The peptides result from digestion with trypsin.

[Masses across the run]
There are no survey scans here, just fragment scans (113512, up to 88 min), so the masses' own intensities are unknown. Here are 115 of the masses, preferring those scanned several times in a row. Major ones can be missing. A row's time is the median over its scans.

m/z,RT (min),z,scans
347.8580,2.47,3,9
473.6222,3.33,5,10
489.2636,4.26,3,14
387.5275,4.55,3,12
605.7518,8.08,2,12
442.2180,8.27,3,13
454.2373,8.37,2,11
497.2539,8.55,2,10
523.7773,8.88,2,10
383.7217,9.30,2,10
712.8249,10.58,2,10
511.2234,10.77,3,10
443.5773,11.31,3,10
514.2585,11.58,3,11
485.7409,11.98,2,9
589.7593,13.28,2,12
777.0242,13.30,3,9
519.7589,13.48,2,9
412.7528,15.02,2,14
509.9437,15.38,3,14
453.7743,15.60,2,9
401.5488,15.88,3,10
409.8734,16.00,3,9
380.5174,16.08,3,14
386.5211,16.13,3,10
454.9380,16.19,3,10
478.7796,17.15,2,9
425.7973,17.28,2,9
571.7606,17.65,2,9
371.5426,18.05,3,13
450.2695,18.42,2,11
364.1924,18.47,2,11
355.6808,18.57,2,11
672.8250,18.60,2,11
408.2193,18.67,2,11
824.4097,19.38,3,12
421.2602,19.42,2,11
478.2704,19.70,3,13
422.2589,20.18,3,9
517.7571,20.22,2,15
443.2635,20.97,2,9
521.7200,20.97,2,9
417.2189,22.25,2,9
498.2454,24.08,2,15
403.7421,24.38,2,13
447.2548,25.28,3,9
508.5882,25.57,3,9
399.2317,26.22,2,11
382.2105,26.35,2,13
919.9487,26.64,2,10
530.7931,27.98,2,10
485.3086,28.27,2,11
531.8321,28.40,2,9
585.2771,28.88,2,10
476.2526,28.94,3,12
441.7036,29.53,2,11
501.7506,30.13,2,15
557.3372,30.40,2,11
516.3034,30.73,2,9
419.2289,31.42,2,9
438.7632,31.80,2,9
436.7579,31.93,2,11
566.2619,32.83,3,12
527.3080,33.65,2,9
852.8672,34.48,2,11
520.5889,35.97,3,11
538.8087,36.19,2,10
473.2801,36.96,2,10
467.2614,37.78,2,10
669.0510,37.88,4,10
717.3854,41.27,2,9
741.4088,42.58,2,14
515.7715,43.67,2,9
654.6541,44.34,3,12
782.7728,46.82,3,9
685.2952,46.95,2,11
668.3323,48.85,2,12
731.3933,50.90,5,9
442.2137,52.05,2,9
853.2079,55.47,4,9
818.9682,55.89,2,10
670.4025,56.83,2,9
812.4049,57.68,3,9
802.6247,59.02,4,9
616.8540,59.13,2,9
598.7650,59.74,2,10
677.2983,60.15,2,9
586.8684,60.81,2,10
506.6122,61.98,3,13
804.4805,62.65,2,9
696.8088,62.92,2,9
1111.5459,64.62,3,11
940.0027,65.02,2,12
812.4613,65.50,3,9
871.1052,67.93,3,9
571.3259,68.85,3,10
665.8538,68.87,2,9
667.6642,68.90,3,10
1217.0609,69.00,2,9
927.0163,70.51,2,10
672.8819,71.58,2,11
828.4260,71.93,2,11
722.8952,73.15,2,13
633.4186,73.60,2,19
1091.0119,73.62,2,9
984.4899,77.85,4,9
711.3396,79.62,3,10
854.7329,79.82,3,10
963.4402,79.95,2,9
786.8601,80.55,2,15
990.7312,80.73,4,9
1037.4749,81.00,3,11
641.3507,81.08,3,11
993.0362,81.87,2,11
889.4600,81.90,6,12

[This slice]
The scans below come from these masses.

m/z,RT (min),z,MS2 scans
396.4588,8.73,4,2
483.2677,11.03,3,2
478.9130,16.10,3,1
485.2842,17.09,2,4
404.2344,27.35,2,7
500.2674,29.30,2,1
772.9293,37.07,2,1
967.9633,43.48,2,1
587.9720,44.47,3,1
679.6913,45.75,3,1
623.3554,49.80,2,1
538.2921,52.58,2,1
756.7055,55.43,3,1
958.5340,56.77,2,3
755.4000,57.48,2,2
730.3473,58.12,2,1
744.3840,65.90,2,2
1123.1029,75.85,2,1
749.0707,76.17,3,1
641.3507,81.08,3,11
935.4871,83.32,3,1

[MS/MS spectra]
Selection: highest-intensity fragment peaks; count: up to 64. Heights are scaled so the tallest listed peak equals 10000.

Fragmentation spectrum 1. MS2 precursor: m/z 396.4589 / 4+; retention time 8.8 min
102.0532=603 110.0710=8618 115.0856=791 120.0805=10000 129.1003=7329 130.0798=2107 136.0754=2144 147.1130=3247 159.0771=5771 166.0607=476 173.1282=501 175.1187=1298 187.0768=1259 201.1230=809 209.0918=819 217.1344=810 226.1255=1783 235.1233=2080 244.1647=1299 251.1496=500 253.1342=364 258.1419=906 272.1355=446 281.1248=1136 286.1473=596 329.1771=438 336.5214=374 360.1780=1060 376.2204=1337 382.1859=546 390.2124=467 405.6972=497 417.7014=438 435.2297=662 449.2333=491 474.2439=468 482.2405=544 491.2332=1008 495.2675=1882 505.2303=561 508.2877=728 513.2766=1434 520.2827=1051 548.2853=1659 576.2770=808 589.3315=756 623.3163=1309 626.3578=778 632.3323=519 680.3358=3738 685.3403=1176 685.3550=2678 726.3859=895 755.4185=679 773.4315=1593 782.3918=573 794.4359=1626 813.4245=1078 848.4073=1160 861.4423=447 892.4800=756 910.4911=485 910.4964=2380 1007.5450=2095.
Candidate: DANKFPHFIHTQK (confidence 99%)
What each peak is: 120.0805 = immonium F | 110.0710 = immonium H | 159.0771 = a2 | 147.1130 = y1 | 1007.5450 = y8 | 495.2675 = y4-H2O | 548.2853 = a5 | 773.4315 = y6 | 513.2766 = y4 | 376.2204 = y3 | 258.1419 = y2-NH3 | 576.2770 = b5 | 626.3578 = y5 | 892.4800 = y7-H2O | 755.4185 = y6-H2O | 382.1859 = FPH internal | 632.3323 = PHFIH internal | 251.1496 = IH internal | 405.6972 = b7++ | 910.4911 = y7 | 390.2124 = NKF internal | 336.5214 = y8+++

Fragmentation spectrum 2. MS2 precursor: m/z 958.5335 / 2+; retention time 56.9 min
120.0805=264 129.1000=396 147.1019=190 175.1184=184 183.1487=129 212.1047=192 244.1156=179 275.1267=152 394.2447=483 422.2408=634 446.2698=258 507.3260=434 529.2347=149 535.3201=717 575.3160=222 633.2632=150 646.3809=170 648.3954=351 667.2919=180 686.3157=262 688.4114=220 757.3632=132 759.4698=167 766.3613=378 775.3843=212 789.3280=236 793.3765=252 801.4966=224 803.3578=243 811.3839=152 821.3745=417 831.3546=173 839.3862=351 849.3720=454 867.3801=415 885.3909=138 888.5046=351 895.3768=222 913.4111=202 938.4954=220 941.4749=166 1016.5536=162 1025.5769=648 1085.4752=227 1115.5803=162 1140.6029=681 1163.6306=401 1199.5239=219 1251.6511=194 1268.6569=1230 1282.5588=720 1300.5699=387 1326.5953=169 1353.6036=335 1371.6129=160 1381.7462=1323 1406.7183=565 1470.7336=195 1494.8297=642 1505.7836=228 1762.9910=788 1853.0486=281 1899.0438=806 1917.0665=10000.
Candidate: PGGPILLQDSHLIESLAR (confidence 99%)
What each peak is: 1381.7462 = y12 | 1268.6569 = y11 | 535.3201 = b6 | 1140.6029 = y10 | 1025.5769 = y9 | 1494.8297 = y13 | 422.2408 = b5 | 394.2447 = a5 | 507.3260 = a6 | 648.3954 = b7 | 446.2698 = y4 | 801.4966 = y7 | 575.3160 = y5 | 688.4114 = y6 | 1251.6511 = y11-NH3 | 212.1047 = b3 | 175.1184 = y1 | 1115.5803 = b11

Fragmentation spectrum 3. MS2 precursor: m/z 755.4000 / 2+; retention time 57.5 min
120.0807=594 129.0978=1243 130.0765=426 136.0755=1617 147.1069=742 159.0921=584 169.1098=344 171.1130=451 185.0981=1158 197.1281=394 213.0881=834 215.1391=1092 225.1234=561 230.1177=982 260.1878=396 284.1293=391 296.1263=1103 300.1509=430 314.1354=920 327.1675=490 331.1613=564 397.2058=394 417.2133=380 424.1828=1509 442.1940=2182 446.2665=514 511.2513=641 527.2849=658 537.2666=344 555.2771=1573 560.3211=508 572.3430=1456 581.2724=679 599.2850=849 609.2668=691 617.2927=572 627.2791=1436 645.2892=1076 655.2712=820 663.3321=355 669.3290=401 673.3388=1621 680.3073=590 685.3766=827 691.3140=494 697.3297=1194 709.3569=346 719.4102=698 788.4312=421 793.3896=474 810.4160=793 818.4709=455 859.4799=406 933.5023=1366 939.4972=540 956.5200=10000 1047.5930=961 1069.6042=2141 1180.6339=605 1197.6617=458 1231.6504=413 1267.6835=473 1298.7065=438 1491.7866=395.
Candidate: ELGYIDVFPQSLK picked at isotope +1 (confidence 80%) or something else (confidence 20%)
What each peak is: 136.0755 = immonium Y | 572.3430 = y5 | 933.5023 = y8 | 215.1391 = a2 | 719.4102 = y6 | 120.0807 = immonium F | 225.1234 = b2-H2O | 818.4709 = y7 | 300.1509 = b3

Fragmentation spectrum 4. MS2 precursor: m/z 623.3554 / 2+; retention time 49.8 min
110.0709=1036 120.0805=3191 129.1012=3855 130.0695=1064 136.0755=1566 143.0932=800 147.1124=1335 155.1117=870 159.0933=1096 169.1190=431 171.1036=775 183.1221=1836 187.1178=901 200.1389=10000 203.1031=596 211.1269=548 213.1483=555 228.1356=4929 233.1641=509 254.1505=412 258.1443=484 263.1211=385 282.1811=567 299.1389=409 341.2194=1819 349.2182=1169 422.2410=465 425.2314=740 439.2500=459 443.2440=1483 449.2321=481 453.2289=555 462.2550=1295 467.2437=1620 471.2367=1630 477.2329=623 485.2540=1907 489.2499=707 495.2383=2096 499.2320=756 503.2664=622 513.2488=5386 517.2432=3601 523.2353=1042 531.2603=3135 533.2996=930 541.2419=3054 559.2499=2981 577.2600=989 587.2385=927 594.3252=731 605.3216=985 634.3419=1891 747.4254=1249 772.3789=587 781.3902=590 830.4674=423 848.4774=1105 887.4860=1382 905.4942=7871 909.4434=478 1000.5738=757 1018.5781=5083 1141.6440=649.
Candidate: NLIGTITASVEK (confidence 99%)
What each peak is: 200.1389 = a2 | 905.4942 = y9 | 1018.5781 = y10 | 228.1356 = b2 | 129.1012 = y1-H2O | 634.3419 = y6 | 341.2194 = b3 | 887.4860 = y9-H2O | 147.1124 = y1 | 462.2550 = y4 | 747.4254 = y7 | 848.4774 = y8 | 533.2996 = y5 | 1000.5738 = y10-H2O | 258.1443 = y2-H2O | 830.4674 = y8-H2O

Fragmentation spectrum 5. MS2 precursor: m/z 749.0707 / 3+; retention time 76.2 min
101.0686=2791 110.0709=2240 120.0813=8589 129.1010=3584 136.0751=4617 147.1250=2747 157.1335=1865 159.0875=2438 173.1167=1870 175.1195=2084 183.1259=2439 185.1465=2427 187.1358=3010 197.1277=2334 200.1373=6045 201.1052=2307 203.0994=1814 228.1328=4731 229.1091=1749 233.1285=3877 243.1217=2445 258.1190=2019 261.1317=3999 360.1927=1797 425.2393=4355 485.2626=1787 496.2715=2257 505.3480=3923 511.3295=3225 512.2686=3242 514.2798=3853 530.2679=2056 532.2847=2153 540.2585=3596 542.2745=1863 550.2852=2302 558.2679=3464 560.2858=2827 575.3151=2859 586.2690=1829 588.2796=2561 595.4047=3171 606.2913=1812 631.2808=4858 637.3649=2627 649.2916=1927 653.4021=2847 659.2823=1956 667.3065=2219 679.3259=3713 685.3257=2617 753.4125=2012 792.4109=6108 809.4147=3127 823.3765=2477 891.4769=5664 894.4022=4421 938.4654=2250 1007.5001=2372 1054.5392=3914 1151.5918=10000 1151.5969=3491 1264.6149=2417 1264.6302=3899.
Candidate: NLVETPVIDLPYVIENTTSK (confidence 90%)
What each peak is: 1151.5918 = y10 | 792.4109 = y7 | 200.1373 = a2 | 891.4769 = y8 | 228.1328 = b2 | 136.0751 = immonium Y | 425.2393 = PVID internal | 1054.5392 = y9 | 679.3259 = y6 | 129.1010 = y1-H2O | 550.2852 = y5 | 753.4125 = b7 | 360.1927 = PYV internal

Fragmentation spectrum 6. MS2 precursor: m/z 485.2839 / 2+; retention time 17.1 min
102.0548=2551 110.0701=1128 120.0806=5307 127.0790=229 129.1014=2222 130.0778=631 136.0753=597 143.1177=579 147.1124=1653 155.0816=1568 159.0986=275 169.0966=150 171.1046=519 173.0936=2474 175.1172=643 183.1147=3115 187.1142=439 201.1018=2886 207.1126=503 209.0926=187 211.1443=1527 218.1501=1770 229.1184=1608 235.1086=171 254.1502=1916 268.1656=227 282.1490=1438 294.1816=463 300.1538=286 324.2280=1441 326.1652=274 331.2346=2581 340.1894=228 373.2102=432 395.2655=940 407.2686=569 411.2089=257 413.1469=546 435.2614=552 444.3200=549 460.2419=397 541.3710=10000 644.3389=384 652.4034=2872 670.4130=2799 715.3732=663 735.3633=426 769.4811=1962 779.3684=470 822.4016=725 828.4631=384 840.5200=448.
Candidate: EAVEPILAK (confidence 99%)
What each peak is: 541.3710 = y5 | 652.4034 = y6-H2O | 670.4130 = y6 | 331.2346 = y3 | 102.0548 = a1 | 173.0936 = a2 | 129.1014 = y1-H2O | 769.4811 = y7 | 218.1501 = y2 | 147.1124 = y1 | 229.1184 = VE internal | 211.1443 = PI internal | 324.2280 = PIL internal | 395.2655 = PILA internal | 444.3200 = y4 | 840.5200 = y8 | 300.1538 = b3 | 340.1894 = EPI internal

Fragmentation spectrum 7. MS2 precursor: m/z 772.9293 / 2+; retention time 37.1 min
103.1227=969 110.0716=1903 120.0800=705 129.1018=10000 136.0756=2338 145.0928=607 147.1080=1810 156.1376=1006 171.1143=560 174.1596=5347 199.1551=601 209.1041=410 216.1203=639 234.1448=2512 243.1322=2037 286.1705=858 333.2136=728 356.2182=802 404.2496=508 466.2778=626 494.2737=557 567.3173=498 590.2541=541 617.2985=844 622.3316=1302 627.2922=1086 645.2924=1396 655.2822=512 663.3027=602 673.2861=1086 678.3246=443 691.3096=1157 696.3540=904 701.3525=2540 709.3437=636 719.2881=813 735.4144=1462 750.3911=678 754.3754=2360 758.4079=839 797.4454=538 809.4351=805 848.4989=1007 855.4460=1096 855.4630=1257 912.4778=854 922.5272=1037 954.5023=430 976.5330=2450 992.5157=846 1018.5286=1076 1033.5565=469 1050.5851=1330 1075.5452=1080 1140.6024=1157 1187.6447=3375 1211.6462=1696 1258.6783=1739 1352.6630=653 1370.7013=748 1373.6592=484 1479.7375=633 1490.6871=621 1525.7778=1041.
Candidate: TAIAHQLIEYAVSK picked at isotope +1 (confidence 99%)
What each peak is: 129.1018 = y1-H2O | 1187.6447 = y10 | 234.1448 = y2 | 136.0756 = immonium Y | 110.0716 = immonium H | 1258.6783 = y11 | 1211.6462 = b11 | 735.4144 = b7 | 1050.5851 = y9 | 622.3316 = b6 | 1140.6024 = b10 | 922.5272 = y8 | 848.4989 = b8 | 696.3540 = y6 | 809.4351 = y7 | 356.2182 = LIE internal | 333.2136 = y3 | 466.2778 = a5 | 494.2737 = b5 | 404.2496 = y4 | 567.3173 = y5 | 1033.5565 = y9-NH3

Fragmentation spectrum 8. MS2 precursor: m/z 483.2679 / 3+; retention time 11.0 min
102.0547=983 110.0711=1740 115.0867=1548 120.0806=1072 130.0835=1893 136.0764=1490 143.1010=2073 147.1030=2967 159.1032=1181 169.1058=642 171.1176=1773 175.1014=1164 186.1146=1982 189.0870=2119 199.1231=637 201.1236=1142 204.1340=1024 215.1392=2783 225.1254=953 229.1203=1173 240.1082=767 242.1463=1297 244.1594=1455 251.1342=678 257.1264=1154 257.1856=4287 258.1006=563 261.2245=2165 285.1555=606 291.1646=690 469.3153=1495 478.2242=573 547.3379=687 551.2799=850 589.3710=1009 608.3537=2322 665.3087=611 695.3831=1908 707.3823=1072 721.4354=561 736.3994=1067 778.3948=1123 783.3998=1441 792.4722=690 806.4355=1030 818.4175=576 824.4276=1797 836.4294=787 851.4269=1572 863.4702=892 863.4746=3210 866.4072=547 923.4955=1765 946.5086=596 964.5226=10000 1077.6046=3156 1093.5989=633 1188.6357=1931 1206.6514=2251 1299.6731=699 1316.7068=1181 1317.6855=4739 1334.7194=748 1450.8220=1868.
Candidate: IQEITGVRPYSGK (confidence 99%)
What each peak is: 964.5226 = y9 | 1317.6855 = y12-NH3 | 863.4746 = y8 | 1077.6046 = y10 | 1206.6514 = y11 | 1188.6357 = y11-H2O | 136.0764 = immonium Y | 242.1463 = b2 | 1316.7068 = y12-H2O | 707.3823 = y6 | 204.1340 = y2 | 102.0547 = immonium E | 225.1254 = b2-NH3 | 551.2799 = y5 | 1334.7194 = y12 | 291.1646 = y3 | 946.5086 = y9-H2O
Likely also present: AANVAVVESPGHLGK (3+), giving 257.1264 = b3 | 608.3537 = y6 | 695.3831 = y7 | 824.4276 = y8 | 923.4955 = y9 | 1093.5989 = y11

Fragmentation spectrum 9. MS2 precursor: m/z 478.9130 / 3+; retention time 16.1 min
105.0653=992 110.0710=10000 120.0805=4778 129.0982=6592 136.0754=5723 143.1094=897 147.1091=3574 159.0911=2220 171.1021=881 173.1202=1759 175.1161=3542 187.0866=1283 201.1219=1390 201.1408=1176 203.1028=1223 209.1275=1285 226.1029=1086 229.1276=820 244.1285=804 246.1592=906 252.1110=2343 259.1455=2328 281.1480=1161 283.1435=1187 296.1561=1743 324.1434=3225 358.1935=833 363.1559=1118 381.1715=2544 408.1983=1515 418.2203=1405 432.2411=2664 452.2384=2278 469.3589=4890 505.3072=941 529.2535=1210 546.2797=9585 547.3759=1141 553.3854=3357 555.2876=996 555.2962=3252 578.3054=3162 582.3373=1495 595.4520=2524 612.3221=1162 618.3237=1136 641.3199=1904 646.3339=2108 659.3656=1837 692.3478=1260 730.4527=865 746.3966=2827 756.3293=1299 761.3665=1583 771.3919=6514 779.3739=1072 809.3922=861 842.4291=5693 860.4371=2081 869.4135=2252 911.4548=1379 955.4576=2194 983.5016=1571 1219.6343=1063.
Candidate: SQHVIDISHGWR (confidence 35%) or something else (confidence 65%)
What each peak is: 110.0710 = immonium H | 175.1161 = y1 | 159.0911 = immonium W | 983.5016 = y8 | 418.2203 = y3 | 529.2535 = b10-NH3++ | 1219.6343 = y10 | 555.2876 = y4

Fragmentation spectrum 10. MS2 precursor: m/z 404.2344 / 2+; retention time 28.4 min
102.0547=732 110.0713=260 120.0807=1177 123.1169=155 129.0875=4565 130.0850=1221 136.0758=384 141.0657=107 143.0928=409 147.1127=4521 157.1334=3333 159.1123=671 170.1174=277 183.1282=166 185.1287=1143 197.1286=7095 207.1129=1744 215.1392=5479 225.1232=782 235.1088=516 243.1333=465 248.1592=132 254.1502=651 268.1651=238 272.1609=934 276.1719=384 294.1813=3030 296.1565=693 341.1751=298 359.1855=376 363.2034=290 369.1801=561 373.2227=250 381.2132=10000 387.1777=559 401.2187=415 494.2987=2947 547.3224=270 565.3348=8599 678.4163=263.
Candidate: EIAISFK (confidence 98%)
What each peak is: 381.2132 = y3 | 565.3348 = y5 | 215.1392 = a2 | 147.1127 = y1 | 157.1334 = IA-CO internal | 294.1813 = y2 | 494.2987 = y4 | 207.1129 = SF-CO internal | 130.0850 = y1-NH3 | 120.0807 = immonium F | 185.1287 = IA internal | 272.1609 = AIS internal | 225.1232 = b2-H2O | 102.0547 = a1 | 254.1502 = AIS-H2O internal | 235.1088 = SF internal | 243.1333 = b2 | 276.1719 = y2-H2O | 363.2034 = y3-H2O | 547.3224 = y5-H2O | 678.4163 = y6

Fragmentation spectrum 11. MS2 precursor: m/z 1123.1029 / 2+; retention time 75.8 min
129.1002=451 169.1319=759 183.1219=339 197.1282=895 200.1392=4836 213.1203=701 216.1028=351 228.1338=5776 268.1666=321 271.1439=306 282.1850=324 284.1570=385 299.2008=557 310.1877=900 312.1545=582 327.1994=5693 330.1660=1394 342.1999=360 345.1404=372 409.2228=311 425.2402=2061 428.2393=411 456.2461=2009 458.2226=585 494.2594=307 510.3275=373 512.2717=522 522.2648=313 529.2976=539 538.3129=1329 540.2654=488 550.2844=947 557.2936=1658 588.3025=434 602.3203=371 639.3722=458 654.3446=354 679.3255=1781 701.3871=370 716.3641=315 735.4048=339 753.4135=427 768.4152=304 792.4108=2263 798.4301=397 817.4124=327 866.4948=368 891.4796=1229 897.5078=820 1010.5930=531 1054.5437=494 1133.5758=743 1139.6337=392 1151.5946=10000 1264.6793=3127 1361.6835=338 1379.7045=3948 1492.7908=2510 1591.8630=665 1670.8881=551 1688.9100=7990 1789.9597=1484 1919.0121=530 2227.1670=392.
The same neutral mass as scan 5, in a different charge state and at about the same time. Shared peaks include scan 5's b2, b7, y5, y6, y7, y8, y9 and y10.
Candidate: NLVETPVIDLPYVIENTTSK (confidence 99%)
What each peak is: 1151.5946 = y10 | 1688.9100 = y15 | 228.1338 = b2 | 327.1994 = b3 | 200.1392 = a2 | 1379.7045 = y12 | 1264.6793 = y11 | 1492.7908 = y13 | 792.4108 = y7 | 425.2402 = PVID internal | 456.2461 = b4 | 679.3255 = y6 | 557.2936 = b5 | 1789.9597 = y16 | 330.1660 = VET internal | 891.4796 = y8 | 550.2844 = y5 | 197.1282 = PV internal | 169.1319 = PV-CO internal | 1133.5758 = y10-H2O | 1591.8630 = y14 | 458.2226 = IENT internal | 312.1545 = VET-H2O internal | 1670.8881 = y15-H2O | 529.2976 = a5 | 1919.0121 = y17 | 1054.5437 = y9 | 540.2654 = b5-NH3 | 753.4135 = b7 | 345.1404 = ENT internal | 602.3203 = PYVIE internal | 866.4948 = b8 | 342.1999 = LVE internal | 654.3446 = b6 | 735.4048 = b7-H2O | 1361.6835 = y12-H2O | 716.3641 = PYVIEN internal

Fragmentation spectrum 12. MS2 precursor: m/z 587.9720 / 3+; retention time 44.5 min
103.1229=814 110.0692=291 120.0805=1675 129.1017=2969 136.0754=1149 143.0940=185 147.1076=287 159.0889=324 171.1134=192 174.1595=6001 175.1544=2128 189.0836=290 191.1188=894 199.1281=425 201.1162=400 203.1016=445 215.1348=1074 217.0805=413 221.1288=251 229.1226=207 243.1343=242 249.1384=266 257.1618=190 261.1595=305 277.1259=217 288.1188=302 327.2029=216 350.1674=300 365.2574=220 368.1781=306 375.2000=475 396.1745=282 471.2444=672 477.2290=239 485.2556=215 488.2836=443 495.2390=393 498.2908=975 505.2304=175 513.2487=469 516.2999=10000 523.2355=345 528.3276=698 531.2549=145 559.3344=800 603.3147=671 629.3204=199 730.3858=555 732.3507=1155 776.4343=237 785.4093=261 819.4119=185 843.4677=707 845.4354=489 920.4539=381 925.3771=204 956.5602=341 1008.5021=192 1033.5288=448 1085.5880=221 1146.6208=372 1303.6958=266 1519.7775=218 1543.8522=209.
Candidate: EISEAFEILSDPQKR (confidence 90%)
What each peak is: 120.0805 = immonium F | 215.1348 = a2 | 843.4677 = y7 | 528.3276 = y4 | 730.3858 = y6 | 956.5602 = y8 | 1303.6958 = y11 | 243.1343 = b2 | 1085.5880 = y9 | 1519.7775 = y13
Likely also present: AFAGGVIIITHSAEFTK (3+), giving 920.4539 = y8 | 1033.5288 = y9 | 1146.6208 = y10 | 1543.8522 = y15

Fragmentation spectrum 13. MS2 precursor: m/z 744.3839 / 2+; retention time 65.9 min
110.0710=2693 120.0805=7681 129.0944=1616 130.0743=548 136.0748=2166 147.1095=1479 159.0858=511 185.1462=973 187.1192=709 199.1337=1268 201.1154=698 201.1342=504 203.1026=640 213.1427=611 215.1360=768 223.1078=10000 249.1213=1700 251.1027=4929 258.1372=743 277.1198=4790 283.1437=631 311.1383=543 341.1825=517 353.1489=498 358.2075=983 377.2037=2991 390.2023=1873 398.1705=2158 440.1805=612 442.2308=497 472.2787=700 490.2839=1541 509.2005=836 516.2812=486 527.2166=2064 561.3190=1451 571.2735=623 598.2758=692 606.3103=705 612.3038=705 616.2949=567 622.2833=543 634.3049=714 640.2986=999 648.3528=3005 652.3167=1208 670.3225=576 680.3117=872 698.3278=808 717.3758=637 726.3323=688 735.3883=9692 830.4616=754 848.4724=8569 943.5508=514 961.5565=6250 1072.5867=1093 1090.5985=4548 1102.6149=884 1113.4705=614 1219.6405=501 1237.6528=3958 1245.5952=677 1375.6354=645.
Candidate: SYFELLSSALTEK (confidence 99%)
What each peak is: 223.1078 = a2 | 735.3883 = y7 | 848.4724 = y8 | 120.0805 = immonium F | 961.5565 = y9 | 251.1027 = b2 | 277.1198 = FE internal | 1090.5985 = y10 | 648.3528 = y6 | 377.2037 = y3 | 136.0748 = immonium Y | 398.1705 = b3 | 527.2166 = b4 | 390.2023 = FEL internal | 249.1213 = FE-CO internal | 490.2839 = y4 | 561.3190 = y5 | 1072.5867 = y10-H2O | 640.2986 = b5 | 509.2005 = b4-H2O | 830.4616 = y8-H2O | 612.3038 = a5 | 472.2787 = y4-H2O | 717.3758 = y7-H2O | 283.1437 = YF-CO internal | 440.1805 = YFE internal | 311.1383 = YF internal | 622.2833 = b5-H2O | 943.5508 = y9-H2O

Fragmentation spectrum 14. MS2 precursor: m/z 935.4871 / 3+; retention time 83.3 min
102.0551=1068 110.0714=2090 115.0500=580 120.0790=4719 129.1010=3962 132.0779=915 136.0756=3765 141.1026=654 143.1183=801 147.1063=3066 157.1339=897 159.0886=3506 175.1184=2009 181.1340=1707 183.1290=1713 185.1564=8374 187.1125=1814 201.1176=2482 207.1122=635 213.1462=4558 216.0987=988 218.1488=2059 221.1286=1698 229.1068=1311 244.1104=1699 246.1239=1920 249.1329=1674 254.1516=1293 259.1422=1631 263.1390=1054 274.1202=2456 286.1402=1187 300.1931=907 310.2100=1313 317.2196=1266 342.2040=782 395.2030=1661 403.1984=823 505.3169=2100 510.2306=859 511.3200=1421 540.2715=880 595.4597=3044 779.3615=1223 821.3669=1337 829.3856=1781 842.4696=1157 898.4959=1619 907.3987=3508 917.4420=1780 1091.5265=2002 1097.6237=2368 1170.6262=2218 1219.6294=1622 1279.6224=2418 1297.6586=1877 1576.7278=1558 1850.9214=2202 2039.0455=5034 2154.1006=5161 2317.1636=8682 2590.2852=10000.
Candidate: LVSWYDNEFGYSTRVVDLVELVAK picked at isotope +2 (confidence 85%) or something else (confidence 15%)
What each peak is: 2590.2852 = y22 | 2317.1636 = y20 | 2154.1006 = y19 | 2039.0455 = y18 | 120.0790 = immonium F | 129.1010 = y1-H2O | 136.0756 = immonium Y | 218.1488 = y2 | 898.4959 = y16++ | 317.2196 = y3 | 102.0551 = immonium E | 300.1931 = b3 | 342.2040 = LVE internal

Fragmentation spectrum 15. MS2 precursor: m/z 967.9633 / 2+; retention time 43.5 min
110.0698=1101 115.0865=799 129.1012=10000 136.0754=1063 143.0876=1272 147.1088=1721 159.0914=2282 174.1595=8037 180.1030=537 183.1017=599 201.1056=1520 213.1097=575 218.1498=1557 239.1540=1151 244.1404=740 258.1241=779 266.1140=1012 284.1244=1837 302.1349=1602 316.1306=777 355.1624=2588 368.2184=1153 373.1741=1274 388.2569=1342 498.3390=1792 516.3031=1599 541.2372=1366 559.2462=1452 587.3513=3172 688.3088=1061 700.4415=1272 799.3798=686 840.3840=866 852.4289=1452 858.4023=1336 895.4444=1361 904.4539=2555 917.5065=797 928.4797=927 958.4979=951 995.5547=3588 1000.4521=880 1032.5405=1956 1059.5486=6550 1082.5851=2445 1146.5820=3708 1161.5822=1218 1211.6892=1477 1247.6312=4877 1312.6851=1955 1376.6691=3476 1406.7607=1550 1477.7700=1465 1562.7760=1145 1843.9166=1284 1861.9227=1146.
Candidate: EATAWETSPM(ox)DIAQGIAK (confidence 99%)
What each peak is: 129.1012 = y1-H2O | 1059.5486 = y10 | 1247.6312 = y12 | 1146.5820 = y11 | 995.5547 = y10-CH4SO | 1376.6691 = y13 | 587.3513 = y6 | 355.1624 = b4-H2O | 1082.5851 = y11-CH4SO | 159.0914 = immonium W | 284.1244 = b3-H2O | 302.1349 = b3 | 218.1498 = y2 | 559.2462 = b5 | 541.2372 = b5-H2O | 388.2569 = y4 | 373.1741 = b4 | 700.4415 = y7 | 1562.7760 = y14

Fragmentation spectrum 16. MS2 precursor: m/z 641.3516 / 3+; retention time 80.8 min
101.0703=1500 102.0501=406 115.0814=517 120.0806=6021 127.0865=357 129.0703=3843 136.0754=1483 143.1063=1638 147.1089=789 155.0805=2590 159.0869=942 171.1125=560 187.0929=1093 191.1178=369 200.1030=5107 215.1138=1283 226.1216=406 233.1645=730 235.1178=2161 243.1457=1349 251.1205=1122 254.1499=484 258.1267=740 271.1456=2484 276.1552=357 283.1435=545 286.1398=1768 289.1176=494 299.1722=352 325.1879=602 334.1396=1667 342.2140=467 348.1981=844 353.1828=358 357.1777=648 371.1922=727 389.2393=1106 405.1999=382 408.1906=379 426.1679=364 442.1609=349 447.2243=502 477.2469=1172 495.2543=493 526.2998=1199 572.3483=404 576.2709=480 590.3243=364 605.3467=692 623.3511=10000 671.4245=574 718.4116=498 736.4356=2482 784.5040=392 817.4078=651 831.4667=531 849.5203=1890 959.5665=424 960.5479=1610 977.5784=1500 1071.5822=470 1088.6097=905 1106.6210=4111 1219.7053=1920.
Candidate: AGAAVDAFIEQLLPHLEK (confidence 99%)
What each peak is: 623.3511 = y5 | 120.0806 = immonium F | 200.1030 = b3 | 1106.6210 = y9 | 736.4356 = y6 | 235.1178 = PH internal | 1219.7053 = y10 | 849.5203 = y7 | 286.1398 = AVD internal | 334.1396 = DAF internal | 960.5479 = y8-NH3 | 101.0703 = a2 | 977.5784 = y8 | 526.2998 = y4 | 477.2469 = PHLE internal | 389.2393 = y3 | 1088.6097 = y9-H2O | 371.1922 = IEQ internal | 605.3467 = y5-H2O | 357.1777 = AAVD internal | 171.1125 = AV internal | 447.2243 = DAFI internal | 959.5665 = y8-H2O | 353.1828 = IEQ-H2O internal | 276.1552 = y2 | 299.1722 = GAAV internal

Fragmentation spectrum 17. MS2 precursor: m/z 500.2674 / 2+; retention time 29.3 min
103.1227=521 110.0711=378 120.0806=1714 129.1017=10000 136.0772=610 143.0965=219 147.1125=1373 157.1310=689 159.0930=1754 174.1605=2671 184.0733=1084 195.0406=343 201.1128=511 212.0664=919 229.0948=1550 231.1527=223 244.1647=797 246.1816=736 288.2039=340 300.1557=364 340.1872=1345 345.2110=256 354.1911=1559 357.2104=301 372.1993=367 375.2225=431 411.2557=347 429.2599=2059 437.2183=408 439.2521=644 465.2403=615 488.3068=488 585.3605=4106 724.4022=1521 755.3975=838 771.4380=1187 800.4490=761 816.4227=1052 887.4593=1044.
Candidate: NNWPLEVK (confidence 99%)
What each peak is: 129.1017 = y1-H2O | 585.3605 = y5 | 159.0930 = immonium W | 229.0948 = b2 | 147.1125 = y1 | 340.1872 = PLE internal | 771.4380 = y6 | 212.0664 = b2-NH3 | 246.1816 = y2 | 439.2521 = PLEV internal | 488.3068 = y4 | 375.2225 = y3 | 357.2104 = y3-H2O
Likely also present: IADLGWTPK (2+), giving 244.1647 = y2 | 300.1557 = b3 | 345.2110 = y3 | 816.4227 = y7 | 887.4593 = y8

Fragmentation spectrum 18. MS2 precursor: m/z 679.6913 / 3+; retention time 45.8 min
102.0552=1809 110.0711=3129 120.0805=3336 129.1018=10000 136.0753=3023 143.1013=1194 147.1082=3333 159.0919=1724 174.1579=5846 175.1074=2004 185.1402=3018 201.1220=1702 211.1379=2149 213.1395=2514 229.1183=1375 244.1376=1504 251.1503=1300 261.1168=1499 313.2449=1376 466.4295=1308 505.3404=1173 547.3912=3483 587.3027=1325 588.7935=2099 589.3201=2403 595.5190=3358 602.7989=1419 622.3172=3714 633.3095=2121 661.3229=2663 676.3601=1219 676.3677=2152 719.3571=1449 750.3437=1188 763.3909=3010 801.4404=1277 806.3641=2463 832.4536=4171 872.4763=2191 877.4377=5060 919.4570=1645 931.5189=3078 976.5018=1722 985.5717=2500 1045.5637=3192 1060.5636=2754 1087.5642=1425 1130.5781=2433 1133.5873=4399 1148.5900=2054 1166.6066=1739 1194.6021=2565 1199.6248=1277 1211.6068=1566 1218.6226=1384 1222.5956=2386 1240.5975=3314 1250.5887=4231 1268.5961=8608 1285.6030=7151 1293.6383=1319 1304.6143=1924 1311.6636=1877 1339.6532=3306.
Candidate: ELHLEPLVEVNSSAELTR picked at isotope +1 (confidence 90%)
What each peak is: 877.4377 = y8 | 832.4536 = b7 | 622.3172 = b5 | 110.0711 = immonium H | 931.5189 = b8 | 763.3909 = y7 | 1060.5636 = b9 | 102.0552 = a1 | 976.5018 = y9 | 676.3601 = y6

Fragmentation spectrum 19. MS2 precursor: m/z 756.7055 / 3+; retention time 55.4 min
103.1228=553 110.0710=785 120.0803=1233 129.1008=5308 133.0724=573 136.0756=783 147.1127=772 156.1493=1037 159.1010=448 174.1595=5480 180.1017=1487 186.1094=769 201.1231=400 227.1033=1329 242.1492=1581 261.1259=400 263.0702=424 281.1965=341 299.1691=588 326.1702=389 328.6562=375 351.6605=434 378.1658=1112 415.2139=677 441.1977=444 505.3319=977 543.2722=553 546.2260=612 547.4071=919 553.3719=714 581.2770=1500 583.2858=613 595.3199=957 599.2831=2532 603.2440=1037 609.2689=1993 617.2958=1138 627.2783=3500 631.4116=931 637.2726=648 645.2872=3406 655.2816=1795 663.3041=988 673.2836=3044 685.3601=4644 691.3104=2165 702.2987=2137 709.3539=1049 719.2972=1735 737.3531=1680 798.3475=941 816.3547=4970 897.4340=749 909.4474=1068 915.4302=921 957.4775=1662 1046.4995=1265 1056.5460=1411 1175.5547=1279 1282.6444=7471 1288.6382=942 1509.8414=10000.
Candidate: PM(ox)SVDGVNVAPEVDSVLQHMK (confidence 85%) or P(ox)MSVDGVNVAPEVDSVLQHMK (confidence 10%)
Too few site-determining ions to place the modification firmly.
What each peak is (first sequence): 1282.6444 = y11 | 129.1008 = y1-H2O | 816.3547 = b8 | 702.2987 = b7 | 957.4775 = y8 | 1056.5460 = y9 | 603.2440 = b6 | 798.3475 = b8-H2O | 915.4302 = b9 | 110.0710 = immonium H | 147.1127 = y1 | 415.2139 = y3 | 546.2260 = b5 | 543.2722 = y4 | 441.1977 = PEVD internal | 261.1259 = y2-NH3 | 326.1702 = PEV internal

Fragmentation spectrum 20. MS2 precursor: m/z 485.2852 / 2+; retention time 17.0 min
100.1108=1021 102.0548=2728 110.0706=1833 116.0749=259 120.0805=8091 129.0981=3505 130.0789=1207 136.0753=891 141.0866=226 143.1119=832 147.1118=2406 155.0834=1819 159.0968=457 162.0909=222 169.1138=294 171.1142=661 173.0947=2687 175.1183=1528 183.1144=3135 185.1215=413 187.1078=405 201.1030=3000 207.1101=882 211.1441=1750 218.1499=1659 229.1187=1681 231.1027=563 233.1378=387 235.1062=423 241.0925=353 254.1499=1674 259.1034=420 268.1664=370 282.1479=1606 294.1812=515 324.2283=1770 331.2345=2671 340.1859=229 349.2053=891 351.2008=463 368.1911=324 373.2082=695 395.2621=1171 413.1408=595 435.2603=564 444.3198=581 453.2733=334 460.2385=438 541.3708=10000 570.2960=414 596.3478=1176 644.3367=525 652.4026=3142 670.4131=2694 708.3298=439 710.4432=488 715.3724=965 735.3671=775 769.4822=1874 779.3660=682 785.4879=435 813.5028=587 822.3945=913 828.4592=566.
Same precursor as scan 6 and at about the same time. Shared peaks include scan 6's y1, y2, y3, y4, y5, y6 and y7.
Candidate: EAVEPILAK (confidence 99%)
What each peak is: 541.3708 = y5 | 652.4026 = y6-H2O | 102.0548 = a1 | 670.4131 = y6 | 173.0947 = a2 | 331.2345 = y3 | 147.1118 = y1 | 769.4822 = y7 | 324.2283 = PIL internal | 218.1499 = y2 | 282.1479 = b3-H2O | 395.2621 = PILA internal | 444.3198 = y4 | 453.2733 = EPIL internal | 340.1859 = EPI internal

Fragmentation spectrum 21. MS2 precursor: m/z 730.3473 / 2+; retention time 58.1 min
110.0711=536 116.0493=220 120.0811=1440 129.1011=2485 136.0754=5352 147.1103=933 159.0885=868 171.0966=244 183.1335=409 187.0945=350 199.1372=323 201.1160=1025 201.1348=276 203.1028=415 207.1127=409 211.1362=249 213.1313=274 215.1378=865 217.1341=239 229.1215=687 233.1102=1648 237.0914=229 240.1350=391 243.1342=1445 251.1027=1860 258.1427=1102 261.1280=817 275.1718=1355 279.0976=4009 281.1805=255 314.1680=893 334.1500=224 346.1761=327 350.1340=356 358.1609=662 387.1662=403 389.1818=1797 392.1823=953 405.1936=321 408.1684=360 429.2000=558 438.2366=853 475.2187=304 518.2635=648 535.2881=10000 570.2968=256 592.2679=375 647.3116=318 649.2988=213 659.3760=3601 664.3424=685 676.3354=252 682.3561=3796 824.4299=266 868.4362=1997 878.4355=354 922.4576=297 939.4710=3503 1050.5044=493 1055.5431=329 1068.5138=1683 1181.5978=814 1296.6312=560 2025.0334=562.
Candidate: YDLEAWFPYQK (confidence 99%)
What each peak is: 535.2881 = y4 | 136.0754 = immonium Y | 279.0976 = b2 | 682.3561 = y5 | 939.4710 = y7 | 129.1011 = y1-H2O | 868.4362 = y6 | 251.1027 = a2 | 389.1818 = PYQ internal | 1068.5138 = y8 | 243.1342 = LE internal | 120.0811 = immonium F | 275.1718 = y2 | 258.1427 = y2-NH3 | 392.1823 = b3 | 147.1103 = y1 | 215.1378 = LE-CO internal | 438.2366 = y3 | 1181.5978 = y9 | 358.1609 = DLE internal | 518.2635 = y4-NH3 | 1296.6312 = y10 | 429.2000 = DLEA internal | 1050.5044 = y8-H2O | 387.1662 = EAW internal | 592.2679 = b5 | 405.1936 = AWF internal | 922.4576 = y7-NH3

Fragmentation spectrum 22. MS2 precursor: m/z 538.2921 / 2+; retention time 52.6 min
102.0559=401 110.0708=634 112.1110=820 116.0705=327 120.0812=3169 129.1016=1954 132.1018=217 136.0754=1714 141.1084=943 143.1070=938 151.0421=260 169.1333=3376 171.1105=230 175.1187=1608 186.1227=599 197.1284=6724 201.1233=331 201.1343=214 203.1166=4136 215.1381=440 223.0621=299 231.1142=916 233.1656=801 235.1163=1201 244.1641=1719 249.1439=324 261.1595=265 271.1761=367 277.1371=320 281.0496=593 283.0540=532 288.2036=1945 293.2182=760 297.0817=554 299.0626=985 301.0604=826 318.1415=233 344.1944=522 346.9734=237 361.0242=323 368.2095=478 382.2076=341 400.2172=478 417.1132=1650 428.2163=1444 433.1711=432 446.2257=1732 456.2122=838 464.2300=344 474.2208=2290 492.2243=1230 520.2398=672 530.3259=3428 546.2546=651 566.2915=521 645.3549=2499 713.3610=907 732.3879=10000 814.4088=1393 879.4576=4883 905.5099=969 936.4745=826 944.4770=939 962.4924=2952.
Candidate: (+26)-LGFSDIELR (confidence 75%) or something else (confidence 25%)
What each peak is: 732.3879 = y6 | 197.1284 = b2 | 879.4576 = y7 | 530.3259 = y4 | 169.1333 = a2 | 120.0812 = immonium F | 645.3549 = y5 | 288.2036 = y2 | 175.1187 = y1 | 936.4745 = y8 | 112.1110 = a1 | 546.2546 = b5 | 344.1944 = b3 | 400.2172 = y3-NH3 | 102.0559 = immonium E | 271.1761 = y2-NH3

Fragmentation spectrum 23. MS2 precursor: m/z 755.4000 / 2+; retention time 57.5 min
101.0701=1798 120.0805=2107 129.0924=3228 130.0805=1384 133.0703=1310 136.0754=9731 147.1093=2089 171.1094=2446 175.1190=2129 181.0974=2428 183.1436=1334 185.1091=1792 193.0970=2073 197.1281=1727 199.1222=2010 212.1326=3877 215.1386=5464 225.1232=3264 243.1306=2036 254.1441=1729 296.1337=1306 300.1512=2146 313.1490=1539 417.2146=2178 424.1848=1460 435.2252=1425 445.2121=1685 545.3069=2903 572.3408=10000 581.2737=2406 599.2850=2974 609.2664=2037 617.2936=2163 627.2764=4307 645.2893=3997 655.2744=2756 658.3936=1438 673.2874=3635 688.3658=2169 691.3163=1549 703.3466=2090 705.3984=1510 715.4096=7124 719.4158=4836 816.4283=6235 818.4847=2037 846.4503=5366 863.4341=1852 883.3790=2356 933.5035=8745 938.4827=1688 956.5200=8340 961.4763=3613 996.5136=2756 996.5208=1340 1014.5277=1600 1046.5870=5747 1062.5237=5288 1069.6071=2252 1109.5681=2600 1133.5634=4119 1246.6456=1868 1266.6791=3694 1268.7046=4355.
Candidate: ELGYIDVFPQSLK picked at isotope +1 (confidence 90%)
What each peak is: 572.3408 = y5 | 136.0754 = immonium Y | 933.5035 = y8 | 1046.5870 = y9 | 215.1386 = a2 | 719.4158 = y6 | 1266.6791 = y11 | 225.1232 = b2-H2O | 300.1512 = b3 | 120.0805 = immonium F | 818.4847 = y7 | 243.1306 = b2 | 101.0701 = immonium Q | 445.2121 = b4-H2O | 691.3163 = b6 | 313.1490 = PQS internal

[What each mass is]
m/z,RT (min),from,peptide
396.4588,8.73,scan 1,DANKFPHFIHTQK
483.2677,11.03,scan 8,IQEITGVRPYSGK
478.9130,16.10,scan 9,SQHVIDISHGWR (only a guess)
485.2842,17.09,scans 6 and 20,EAVEPILAK
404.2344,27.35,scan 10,EIAISFK
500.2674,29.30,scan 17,NNWPLEVK
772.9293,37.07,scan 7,TAIAHQLIEYAVSK picked at isotope +1
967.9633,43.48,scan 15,EATAWETSPM(ox)DIAQGIAK
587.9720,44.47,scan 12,EISEAFEILSDPQKR
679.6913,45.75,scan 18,ELHLEPLVEVNSSAELTR picked at isotope +1
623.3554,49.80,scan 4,NLIGTITASVEK
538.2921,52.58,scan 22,(+26)-LGFSDIELR (uncertain)
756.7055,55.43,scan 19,PM(ox)SVDGVNVAPEVDSVLQHMK (site uncertain)
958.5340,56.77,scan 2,PGGPILLQDSHLIESLAR
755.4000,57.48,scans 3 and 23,ELGYIDVFPQSLK picked at isotope +1
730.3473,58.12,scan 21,YDLEAWFPYQK
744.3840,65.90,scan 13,SYFELLSSALTEK
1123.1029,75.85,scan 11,NLVETPVIDLPYVIENTTSK
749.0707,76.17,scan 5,NLVETPVIDLPYVIENTTSK
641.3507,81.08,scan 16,AGAAVDAFIEQLLPHLEK
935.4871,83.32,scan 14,LVSWYDNEFGYSTRVVDLVELVAK picked at isotope +2